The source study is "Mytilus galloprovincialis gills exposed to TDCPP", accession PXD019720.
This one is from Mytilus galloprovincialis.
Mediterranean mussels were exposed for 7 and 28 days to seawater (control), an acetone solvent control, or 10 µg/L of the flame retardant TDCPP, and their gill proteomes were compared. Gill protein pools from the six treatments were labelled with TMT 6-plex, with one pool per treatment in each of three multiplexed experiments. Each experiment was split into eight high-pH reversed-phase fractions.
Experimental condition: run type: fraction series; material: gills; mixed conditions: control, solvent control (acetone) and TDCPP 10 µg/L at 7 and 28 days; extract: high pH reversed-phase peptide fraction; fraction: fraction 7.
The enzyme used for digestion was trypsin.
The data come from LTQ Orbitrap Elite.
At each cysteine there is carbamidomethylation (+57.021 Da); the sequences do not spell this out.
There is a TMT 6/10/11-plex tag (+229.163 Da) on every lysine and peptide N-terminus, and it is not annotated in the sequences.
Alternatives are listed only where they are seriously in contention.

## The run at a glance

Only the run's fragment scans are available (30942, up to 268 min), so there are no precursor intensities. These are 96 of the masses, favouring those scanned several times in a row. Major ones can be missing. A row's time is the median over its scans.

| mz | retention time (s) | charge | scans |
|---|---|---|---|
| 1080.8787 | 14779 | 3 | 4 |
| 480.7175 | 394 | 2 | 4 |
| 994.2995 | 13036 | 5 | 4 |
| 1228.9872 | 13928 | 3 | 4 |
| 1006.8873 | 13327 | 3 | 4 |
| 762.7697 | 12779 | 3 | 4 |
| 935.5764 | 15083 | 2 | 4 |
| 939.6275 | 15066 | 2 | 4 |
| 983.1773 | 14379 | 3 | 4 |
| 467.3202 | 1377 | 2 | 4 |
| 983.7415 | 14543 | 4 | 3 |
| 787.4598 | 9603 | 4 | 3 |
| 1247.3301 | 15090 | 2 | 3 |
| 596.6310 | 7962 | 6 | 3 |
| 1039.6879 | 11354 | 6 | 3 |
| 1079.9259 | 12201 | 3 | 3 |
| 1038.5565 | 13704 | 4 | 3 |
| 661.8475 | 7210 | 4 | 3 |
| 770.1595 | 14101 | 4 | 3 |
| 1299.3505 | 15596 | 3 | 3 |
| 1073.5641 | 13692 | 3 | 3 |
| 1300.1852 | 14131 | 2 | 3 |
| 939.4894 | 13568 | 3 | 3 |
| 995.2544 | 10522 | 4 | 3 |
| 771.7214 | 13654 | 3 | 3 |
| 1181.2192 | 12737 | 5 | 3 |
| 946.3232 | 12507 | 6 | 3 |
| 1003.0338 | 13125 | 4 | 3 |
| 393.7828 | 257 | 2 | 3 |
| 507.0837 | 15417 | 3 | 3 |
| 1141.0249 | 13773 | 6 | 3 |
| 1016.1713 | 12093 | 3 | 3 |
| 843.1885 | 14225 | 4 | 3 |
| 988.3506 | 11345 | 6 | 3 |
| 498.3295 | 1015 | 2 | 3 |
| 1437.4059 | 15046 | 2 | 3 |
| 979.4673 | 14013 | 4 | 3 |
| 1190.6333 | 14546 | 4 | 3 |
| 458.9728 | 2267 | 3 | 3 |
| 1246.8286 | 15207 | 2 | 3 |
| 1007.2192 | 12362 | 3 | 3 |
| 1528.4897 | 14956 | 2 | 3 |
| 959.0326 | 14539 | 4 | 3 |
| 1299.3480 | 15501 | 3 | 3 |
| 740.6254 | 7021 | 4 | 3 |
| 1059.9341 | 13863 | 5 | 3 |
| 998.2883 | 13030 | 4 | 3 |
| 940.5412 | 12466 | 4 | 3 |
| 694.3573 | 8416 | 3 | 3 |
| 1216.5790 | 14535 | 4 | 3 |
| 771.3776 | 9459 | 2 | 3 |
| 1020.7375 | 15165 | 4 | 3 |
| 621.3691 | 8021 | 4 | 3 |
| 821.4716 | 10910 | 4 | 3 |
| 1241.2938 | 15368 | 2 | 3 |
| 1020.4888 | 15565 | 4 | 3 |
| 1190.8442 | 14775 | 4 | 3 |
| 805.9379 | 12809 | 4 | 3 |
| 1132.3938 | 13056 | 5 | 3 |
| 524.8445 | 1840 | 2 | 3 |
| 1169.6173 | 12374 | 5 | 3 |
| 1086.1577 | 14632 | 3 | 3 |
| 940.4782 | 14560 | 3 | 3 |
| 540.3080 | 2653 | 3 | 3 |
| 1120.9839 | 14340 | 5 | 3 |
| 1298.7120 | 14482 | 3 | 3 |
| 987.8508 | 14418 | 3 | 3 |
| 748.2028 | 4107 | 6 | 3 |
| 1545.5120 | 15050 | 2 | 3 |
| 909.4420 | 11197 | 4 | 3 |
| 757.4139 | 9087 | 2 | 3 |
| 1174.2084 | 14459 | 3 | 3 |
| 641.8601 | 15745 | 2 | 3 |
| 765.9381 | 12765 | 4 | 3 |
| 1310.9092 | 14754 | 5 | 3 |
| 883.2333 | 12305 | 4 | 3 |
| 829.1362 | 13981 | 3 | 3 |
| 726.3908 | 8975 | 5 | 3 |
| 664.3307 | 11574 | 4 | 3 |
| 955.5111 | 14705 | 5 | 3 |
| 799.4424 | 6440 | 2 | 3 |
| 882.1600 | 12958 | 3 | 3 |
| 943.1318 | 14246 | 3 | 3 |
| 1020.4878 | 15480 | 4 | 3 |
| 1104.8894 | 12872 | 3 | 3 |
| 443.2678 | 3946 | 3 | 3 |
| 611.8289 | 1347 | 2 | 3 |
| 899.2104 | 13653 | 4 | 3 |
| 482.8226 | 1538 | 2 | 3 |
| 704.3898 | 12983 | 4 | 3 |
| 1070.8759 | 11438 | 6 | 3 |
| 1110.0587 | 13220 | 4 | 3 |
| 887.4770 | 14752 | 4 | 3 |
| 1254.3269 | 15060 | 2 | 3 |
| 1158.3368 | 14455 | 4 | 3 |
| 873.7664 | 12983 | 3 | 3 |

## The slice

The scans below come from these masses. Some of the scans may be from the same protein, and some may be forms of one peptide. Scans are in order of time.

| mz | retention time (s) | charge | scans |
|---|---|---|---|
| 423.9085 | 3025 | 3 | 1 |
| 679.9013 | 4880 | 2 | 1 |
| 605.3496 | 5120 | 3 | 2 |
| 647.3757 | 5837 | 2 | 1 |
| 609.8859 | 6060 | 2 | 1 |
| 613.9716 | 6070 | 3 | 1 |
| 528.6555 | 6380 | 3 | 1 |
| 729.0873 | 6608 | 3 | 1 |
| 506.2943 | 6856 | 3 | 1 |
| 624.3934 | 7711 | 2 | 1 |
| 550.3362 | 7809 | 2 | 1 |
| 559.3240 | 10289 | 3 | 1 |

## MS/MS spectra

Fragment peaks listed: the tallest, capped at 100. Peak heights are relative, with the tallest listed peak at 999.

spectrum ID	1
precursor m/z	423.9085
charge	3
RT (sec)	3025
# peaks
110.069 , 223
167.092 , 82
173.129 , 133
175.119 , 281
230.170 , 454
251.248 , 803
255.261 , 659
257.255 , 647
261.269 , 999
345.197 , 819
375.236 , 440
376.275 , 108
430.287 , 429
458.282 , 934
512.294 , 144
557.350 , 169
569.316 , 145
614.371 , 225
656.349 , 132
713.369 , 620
Ranked matches:
  DIVGSGHSIR (99%)
Source protein: non-specific serine/threonine protein kinase (MGAL_10B089353, A0A8B6EE61)
Fragment annotation: immonium H at 110.07, y1 at 175.12, intact tag at 230.17, b1 at 345.20, y3 at 375.24, a2 at 430.29, b2 at 458.28, y4 at 512.29, b3 at 557.35, y5 at 569.32, b4 at 614.37, y6 at 656.35, y7 at 713.37

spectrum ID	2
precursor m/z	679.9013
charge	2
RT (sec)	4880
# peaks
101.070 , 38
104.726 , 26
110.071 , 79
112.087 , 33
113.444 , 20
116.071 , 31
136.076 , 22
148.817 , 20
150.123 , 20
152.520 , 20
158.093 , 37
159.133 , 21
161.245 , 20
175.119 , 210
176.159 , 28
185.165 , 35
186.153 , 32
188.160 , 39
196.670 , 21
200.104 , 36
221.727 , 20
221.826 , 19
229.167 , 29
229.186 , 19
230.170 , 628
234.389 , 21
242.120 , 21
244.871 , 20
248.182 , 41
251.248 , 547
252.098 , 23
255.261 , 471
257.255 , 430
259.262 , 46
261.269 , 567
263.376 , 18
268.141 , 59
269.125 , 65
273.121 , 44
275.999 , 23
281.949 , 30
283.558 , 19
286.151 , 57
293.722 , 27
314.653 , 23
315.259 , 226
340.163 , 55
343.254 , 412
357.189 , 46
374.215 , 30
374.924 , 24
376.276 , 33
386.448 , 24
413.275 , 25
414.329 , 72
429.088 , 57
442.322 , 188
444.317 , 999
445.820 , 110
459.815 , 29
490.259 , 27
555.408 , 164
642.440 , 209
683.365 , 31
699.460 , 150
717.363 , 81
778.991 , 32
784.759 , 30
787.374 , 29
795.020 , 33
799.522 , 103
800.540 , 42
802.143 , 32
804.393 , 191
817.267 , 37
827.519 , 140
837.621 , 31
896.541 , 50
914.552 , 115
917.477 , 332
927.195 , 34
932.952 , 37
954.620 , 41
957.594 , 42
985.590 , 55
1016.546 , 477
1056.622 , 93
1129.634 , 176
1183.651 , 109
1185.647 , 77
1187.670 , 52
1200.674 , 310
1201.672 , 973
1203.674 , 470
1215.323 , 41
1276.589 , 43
Ranked matches:
  LVLSGQSAAQR (99%)
Source protein: Peroxisomal bifunctional enzyme (MGAL_10B016883, A0A8B6C3S0)
Fragment annotation: immonium Q at 101.07, immonium R-NH3 at 112.09, y1-NH3 at 158.09, y1 at 175.12, intact tag at 230.17, internal SGQ at 273.12, y2-NH3 at 286.15, a1 at 315.26, b1 at 343.25, y3-NH3 at 357.19, y3 at 374.22, a2 at 414.33, b2 at 442.32, b3 at 555.41, b4 at 642.44, b5 at 699.46, y7 at 717.36, y8-NH3 at 787.37, a6 at 799.52, y8 at 804.39, b6 at 827.52, b7-H2O at 896.54, b7 at 914.55, y9 at 917.48, a8 at 957.59, b8 at 985.59, y10 at 1016.55, b9 at 1056.62

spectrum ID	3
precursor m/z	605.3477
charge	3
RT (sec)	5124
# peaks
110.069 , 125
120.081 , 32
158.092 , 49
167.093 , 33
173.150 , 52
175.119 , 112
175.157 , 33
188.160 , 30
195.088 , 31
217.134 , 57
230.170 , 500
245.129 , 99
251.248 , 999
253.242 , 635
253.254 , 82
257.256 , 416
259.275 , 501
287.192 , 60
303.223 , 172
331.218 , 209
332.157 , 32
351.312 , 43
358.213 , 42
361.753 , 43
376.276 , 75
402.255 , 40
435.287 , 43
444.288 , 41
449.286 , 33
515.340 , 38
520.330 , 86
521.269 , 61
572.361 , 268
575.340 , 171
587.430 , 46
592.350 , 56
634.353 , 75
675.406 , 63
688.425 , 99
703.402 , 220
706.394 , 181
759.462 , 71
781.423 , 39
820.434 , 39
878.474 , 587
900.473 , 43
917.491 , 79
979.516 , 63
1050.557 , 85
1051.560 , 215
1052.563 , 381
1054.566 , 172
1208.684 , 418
Ranked matches:
  TALGMPIGHNSEK picked at isotope +1 (90%)
Source protein: Splicing factor 3B subunit 2 (MGAL_10B047724, A0A8B6G1S0)
Fragment annotation: immonium H at 110.07, intact tag at 230.17, a1 at 303.22, b1 at 331.22, y1 at 376.28, b2 at 402.26, b3 at 515.34, b4 at 572.36, y3 at 592.35, a5 at 675.41, b5 at 703.40, y4 at 706.39, y6 at 900.47

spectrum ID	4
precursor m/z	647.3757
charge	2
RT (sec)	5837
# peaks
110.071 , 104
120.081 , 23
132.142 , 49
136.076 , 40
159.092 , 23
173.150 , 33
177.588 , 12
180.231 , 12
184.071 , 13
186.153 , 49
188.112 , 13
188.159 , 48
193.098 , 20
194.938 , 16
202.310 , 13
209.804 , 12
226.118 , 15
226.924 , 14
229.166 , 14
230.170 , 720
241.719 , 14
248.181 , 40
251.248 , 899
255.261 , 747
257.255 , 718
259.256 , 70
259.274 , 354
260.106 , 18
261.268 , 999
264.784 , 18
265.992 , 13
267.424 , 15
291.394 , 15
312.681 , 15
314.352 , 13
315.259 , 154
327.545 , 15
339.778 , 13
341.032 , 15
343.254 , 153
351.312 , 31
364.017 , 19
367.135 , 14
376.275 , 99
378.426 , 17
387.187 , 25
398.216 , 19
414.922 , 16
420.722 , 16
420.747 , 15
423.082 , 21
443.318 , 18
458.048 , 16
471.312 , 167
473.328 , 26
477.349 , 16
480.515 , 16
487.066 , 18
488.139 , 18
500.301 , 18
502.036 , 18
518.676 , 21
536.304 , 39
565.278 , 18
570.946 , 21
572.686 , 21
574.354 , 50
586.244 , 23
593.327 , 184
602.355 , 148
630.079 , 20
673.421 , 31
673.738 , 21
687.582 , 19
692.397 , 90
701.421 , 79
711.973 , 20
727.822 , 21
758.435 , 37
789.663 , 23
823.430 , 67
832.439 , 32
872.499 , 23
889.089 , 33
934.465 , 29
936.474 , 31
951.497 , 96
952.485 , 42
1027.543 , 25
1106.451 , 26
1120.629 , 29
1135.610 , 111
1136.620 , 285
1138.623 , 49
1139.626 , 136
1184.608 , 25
Ranked matches:
  IQMVGCK (99%)
Source protein: Uncharacterized protein (MGAL_10B040514, A0A8B6FGW0)
Fragment annotation: intact tag at 230.17, a1 at 315.26, b1 at 343.25, y1 at 376.28, a2 at 443.32, b2 at 471.31, y2 at 536.30, a3 at 574.35, y3 at 593.33, b3 at 602.36, y4 at 692.40, b4 at 701.42, b5 at 758.44, y5 at 823.43, y6-NH3 at 934.47, y6 at 951.50

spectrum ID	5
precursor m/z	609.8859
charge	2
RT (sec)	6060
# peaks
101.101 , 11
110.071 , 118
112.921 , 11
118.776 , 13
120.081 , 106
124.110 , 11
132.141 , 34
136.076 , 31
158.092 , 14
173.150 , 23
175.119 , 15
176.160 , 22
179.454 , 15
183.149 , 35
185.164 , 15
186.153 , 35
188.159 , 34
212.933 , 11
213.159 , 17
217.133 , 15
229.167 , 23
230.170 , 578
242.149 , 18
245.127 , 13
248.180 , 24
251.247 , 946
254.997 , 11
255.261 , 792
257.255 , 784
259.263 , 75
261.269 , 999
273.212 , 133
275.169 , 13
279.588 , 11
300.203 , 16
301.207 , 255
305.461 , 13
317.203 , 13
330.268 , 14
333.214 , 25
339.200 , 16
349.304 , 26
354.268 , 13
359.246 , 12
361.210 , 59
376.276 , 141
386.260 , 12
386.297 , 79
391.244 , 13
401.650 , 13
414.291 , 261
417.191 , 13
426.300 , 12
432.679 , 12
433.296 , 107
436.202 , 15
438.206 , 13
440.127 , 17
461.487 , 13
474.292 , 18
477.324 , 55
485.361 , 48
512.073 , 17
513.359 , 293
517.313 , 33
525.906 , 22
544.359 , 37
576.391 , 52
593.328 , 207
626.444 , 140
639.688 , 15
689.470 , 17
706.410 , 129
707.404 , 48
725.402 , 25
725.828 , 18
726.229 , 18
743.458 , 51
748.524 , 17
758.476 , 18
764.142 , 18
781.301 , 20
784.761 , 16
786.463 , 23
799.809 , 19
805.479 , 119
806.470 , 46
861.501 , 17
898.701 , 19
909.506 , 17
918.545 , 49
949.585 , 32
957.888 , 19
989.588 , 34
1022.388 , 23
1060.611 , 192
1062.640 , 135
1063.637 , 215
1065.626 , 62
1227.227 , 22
Ranked matches:
  AIVICGK (99%)
Source protein: Peroxisomal bifunctional enzyme (MGAL_10B016883, A0A8B6C3S0)
Fragment annotation: intact tag at 230.17, a1 at 273.21, b1 at 301.21, y1-NH3 at 359.25, y1 at 376.28, a2 at 386.30, b2 at 414.29, y2 at 433.30, a3 at 485.36, b3 at 513.36, y3 at 593.33, b4 at 626.44, y4 at 706.41, y5 at 805.48

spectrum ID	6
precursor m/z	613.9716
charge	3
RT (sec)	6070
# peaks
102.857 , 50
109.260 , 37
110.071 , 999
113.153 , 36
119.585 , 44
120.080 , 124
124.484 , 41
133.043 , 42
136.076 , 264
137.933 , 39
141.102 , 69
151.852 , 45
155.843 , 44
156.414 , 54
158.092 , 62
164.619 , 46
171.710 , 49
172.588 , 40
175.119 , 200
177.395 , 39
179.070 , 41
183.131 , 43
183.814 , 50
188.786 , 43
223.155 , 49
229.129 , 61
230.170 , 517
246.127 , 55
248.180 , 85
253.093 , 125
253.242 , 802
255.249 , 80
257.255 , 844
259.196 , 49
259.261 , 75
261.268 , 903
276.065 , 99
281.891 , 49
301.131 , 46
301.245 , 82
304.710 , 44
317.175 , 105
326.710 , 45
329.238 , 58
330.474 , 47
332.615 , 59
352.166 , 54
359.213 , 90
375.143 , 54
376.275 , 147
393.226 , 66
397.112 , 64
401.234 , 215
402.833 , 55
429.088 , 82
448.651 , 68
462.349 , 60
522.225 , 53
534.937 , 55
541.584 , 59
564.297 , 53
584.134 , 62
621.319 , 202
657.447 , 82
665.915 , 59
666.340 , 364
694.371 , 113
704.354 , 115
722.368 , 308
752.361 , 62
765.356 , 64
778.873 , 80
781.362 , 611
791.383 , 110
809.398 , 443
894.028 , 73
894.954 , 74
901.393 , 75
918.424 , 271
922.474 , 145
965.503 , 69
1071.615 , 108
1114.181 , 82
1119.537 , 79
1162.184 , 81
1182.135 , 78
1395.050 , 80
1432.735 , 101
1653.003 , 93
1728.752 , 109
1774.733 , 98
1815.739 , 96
Ranked matches:
  GNYGTSLHDCIFAR (99%)
Source protein: Cns1/TTC4 wheel domain-containing protein (MGAL_10B059085, A0A8B6BSA8)
Fragment annotation: immonium H at 110.07, immonium F at 120.08, immonium C(cam) at 133.04, immonium Y at 136.08, y1-NH3 at 158.09, y1 at 175.12, y2-NH3 at 229.13, intact tag at 230.17, a1 at 259.20, y3 at 393.23, b2 at 401.23, b3 at 564.30, b4 at 621.32, y5 at 666.34, a5 at 694.37, b5-H2O at 704.35, b5 at 722.37, y6 at 781.36, b6-H2O at 791.38, b6 at 809.40, y7-NH3 at 901.39, y7 at 918.42, b7 at 922.47

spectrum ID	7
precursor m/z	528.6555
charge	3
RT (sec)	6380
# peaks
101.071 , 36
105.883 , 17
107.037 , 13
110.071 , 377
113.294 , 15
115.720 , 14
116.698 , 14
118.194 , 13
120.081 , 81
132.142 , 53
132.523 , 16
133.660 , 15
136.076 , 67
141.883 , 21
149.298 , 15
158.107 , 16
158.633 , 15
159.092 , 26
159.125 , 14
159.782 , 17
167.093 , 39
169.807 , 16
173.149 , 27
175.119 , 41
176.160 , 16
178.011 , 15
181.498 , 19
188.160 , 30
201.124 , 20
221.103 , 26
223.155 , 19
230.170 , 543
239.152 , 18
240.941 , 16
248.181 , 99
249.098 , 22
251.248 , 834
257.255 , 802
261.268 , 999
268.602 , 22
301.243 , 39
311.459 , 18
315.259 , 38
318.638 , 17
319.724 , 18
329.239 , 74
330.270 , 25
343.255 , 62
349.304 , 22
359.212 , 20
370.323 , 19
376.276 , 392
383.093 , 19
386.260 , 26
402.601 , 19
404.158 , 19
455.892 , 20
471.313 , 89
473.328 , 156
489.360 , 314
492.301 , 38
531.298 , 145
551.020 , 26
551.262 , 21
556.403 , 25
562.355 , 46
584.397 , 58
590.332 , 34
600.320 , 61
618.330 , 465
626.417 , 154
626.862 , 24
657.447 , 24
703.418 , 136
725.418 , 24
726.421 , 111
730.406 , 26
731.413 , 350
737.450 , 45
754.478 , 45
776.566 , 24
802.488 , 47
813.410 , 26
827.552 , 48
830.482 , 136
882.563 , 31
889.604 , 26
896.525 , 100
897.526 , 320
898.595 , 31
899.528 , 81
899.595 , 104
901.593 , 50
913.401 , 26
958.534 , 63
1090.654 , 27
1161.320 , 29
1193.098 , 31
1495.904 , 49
Ranked matches:
  VSDSIVQHLK (99%)
Source protein: Uncharacterized protein (MGAL_10B064854, A0A8B6CSW2)
Fragment annotation: immonium Q at 101.07, immonium H at 110.07, intact tag at 230.17, a1 at 301.24, b1 at 329.24, y1 at 376.28, y2 at 489.36, b3 at 531.30, a4 at 590.33, b4-H2O at 600.32, b4 at 618.33, y3 at 626.42, a5 at 703.42, b5 at 731.41, y4-NH3 at 737.45, y4 at 754.48, a6 at 802.49, b6 at 830.48, b7 at 958.53

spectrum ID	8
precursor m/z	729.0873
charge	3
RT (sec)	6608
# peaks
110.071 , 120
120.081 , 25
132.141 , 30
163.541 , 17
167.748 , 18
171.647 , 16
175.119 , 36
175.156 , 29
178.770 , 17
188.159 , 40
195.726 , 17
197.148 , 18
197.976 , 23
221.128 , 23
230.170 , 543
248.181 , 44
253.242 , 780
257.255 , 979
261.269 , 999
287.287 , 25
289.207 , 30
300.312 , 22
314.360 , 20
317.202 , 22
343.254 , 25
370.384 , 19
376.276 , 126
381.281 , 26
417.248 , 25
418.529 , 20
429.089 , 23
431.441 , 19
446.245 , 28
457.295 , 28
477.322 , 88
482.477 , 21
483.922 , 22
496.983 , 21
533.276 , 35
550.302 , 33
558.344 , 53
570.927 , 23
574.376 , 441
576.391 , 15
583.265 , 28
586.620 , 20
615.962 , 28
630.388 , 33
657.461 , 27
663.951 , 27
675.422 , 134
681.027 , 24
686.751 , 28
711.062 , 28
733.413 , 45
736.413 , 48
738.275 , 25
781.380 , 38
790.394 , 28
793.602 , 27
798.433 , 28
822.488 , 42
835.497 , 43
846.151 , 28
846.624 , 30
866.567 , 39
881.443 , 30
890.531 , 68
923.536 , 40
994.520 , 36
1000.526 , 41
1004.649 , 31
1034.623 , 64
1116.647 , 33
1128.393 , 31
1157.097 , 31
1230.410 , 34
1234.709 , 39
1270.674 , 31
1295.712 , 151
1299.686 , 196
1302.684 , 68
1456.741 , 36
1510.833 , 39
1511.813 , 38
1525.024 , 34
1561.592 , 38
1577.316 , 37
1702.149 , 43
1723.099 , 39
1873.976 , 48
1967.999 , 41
Ranked matches:
  SESKPAGFTFTPTK (99%)
Source protein: Nuclear pore complex protein Nup153 (MGAL_10B086881, A0A8B6H8V2)
Fragment annotation: immonium F at 120.08, intact tag at 230.17, a1 at 289.21, b1 at 317.20, y1 at 376.28, b2 at 446.25, y2 at 477.32, b3 at 533.28, y3 at 574.38, y4 at 675.42, y5 at 822.49, b4 at 890.53, y6 at 923.54, y10 at 1295.71, b10 at 1510.83

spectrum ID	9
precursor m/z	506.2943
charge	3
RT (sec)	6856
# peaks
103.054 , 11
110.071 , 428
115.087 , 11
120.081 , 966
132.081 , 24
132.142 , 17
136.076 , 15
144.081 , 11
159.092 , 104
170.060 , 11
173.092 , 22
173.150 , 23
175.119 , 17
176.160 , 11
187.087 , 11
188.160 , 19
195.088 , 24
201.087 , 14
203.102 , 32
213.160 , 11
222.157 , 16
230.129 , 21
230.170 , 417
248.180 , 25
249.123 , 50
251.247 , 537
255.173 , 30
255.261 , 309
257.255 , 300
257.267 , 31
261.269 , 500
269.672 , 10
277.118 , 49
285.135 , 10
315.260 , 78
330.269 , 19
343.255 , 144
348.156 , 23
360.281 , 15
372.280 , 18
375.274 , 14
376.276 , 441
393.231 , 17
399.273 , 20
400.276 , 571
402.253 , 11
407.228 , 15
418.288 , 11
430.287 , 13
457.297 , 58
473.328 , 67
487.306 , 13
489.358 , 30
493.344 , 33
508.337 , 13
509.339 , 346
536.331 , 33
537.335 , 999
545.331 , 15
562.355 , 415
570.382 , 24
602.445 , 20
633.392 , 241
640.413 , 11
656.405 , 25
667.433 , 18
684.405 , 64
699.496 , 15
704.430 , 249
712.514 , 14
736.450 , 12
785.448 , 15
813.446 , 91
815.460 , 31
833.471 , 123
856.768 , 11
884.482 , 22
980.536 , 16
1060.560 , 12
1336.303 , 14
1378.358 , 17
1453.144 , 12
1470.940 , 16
Ranked matches:
  IGHFEAAWK (99%)
Source protein: Uncharacterized protein (MGAL_10B074170, A0A8B6G3A9)
Fragment annotation: immonium H at 110.07, immonium F at 120.08, immonium W at 159.09, internal EA-CO at 173.09, internal GH at 195.09, internal EA at 201.09, intact tag at 230.17, internal FE-CO at 249.12, internal FE at 277.12, internal HF at 285.14, a1 at 315.26, b1 at 343.26, internal FEA at 348.16, a2 at 372.28, y1 at 376.28, b2 at 400.28, b5 2+ at 407.23, a3 at 509.34, b3 at 537.34, y2-NH3 at 545.33, y2 at 562.36, y3 at 633.39, a4 at 656.41, b4 at 684.41, y4 at 704.43, a5 at 785.45, b5 at 813.45, y5-H2O at 815.46, y5 at 833.47, b6 at 884.48, y6 at 980.54

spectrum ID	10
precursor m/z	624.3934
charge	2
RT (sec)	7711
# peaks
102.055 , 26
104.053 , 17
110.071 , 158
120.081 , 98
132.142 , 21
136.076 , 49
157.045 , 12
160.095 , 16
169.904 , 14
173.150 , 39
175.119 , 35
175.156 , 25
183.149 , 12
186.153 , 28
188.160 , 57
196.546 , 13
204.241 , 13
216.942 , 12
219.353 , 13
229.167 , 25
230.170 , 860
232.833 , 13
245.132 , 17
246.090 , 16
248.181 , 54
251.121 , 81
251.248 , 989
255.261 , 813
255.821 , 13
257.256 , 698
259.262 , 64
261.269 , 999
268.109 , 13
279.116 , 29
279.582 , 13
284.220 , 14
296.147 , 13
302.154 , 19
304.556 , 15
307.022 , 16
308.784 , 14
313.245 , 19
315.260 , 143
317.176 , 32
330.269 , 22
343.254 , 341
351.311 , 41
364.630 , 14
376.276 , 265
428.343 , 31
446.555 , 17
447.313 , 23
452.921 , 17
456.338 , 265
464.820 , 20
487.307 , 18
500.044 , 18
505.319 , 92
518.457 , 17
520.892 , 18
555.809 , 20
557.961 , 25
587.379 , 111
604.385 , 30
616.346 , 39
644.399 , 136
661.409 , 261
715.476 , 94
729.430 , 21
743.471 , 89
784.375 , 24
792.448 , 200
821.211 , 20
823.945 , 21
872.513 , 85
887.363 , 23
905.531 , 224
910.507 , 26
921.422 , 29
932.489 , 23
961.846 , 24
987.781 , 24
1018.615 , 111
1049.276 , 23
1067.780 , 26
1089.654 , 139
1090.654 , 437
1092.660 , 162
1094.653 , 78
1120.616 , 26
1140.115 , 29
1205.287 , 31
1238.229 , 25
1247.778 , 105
Ranked matches:
  LLMGVEK (99%)
Source protein: Uncharacterized protein (MGAL_10B074170, A0A8B6G3A9)
Fragment annotation: immonium E at 102.06, immonium M at 104.05, intact tag at 230.17, internal LMG at 302.15, a1 at 315.26, b1 at 343.25, y1 at 376.28, a2 at 428.34, b2 at 456.34, y2-H2O at 487.31, y2 at 505.32, b3 at 587.38, y3 at 604.39, b4 at 644.40, y4 at 661.41, a5 at 715.48, b5 at 743.47, y5 at 792.45, b6 at 872.51, y6 at 905.53, parent at 1247.78

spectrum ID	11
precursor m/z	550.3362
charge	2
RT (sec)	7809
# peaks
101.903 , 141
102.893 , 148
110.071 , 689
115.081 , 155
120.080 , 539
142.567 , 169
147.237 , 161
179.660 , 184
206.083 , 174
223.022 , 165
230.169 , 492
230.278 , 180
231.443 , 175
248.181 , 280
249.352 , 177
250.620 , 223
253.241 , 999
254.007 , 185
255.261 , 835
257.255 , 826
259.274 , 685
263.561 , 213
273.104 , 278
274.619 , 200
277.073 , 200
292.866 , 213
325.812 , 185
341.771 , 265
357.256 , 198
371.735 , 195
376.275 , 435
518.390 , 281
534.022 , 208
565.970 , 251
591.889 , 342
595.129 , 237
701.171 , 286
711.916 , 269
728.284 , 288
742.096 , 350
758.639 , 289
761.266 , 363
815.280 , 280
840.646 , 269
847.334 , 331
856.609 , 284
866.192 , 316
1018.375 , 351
Ranked matches: no peptide assigned

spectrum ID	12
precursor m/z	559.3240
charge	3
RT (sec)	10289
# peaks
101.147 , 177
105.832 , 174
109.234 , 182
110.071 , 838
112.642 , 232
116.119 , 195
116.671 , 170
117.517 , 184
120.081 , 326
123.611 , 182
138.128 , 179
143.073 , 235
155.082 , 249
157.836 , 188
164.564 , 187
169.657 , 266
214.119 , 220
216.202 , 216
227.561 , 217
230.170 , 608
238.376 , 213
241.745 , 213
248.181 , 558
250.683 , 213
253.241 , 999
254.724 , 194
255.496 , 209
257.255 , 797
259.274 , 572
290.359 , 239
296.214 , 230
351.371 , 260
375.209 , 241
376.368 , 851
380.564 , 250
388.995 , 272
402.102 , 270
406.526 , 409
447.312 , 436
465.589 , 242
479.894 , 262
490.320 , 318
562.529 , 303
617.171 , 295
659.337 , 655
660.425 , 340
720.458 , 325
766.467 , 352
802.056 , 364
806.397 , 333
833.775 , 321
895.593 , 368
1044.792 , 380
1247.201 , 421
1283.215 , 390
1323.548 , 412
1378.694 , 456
Ranked matches:
  QWDFIPGINK (90%)
Source protein: D-arabinono-1,4-lactone oxidase C-terminal domain-containing protein (MGAL_10B079967, A0A8B6GYD2)
Fragment annotation: immonium F at 120.08, intact tag at 230.17, y2 at 490.32, b3 at 659.34, y4 at 660.43, b4 at 806.40

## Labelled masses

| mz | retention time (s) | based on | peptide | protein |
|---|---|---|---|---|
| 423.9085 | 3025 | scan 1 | DIVGSGHSIR | non-specific serine/threonine protein kinase (A0A8B6EE61) |
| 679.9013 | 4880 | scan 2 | LVLSGQSAAQR | Peroxisomal bifunctional enzyme (A0A8B6C3S0) |
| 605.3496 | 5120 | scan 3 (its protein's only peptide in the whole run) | TALGMPIGHNSEK picked at isotope +1 | Splicing factor 3B subunit 2 (A0A8B6G1S0) (rests on one peptide) |
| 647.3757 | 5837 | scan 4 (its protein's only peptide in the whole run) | IQMVGCK | Uncharacterized protein (A0A8B6FGW0) (rests on one peptide) |
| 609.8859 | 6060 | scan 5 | AIVICGK | Peroxisomal bifunctional enzyme (A0A8B6C3S0) |
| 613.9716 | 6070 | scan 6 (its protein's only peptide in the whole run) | GNYGTSLHDCIFAR | Cns1/TTC4 wheel domain-containing protein (A0A8B6BSA8) (rests on one peptide) |
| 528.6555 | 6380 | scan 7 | VSDSIVQHLK | Uncharacterized protein (A0A8B6CSW2) |
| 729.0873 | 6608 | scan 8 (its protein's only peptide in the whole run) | SESKPAGFTFTPTK | Nuclear pore complex protein Nup153 (A0A8B6H8V2) (rests on one peptide) |
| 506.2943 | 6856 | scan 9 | IGHFEAAWK | Uncharacterized protein (A0A8B6G3A9) |
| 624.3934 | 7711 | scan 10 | LLMGVEK | Uncharacterized protein (A0A8B6G3A9) |
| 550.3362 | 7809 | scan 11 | no label | - |
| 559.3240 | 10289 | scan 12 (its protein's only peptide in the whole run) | QWDFIPGINK | D-arabinono-1,4-lactone oxidase C-terminal domain-containing protein (A0A8B6GYD2) (rests on one peptide) |

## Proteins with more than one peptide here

- Scans 2 and 5: 2 peptides of Peroxisomal bifunctional enzyme (MGAL_10B016883, A0A8B6C3S0). These scans cover residues 46-52 and 257-267 of its 717 residues.
- Scans 9 and 10: 2 peptides of Uncharacterized protein (MGAL_10B074170, A0A8B6G3A9). These scans cover residues 60-68 and 302-308 of its 326 residues.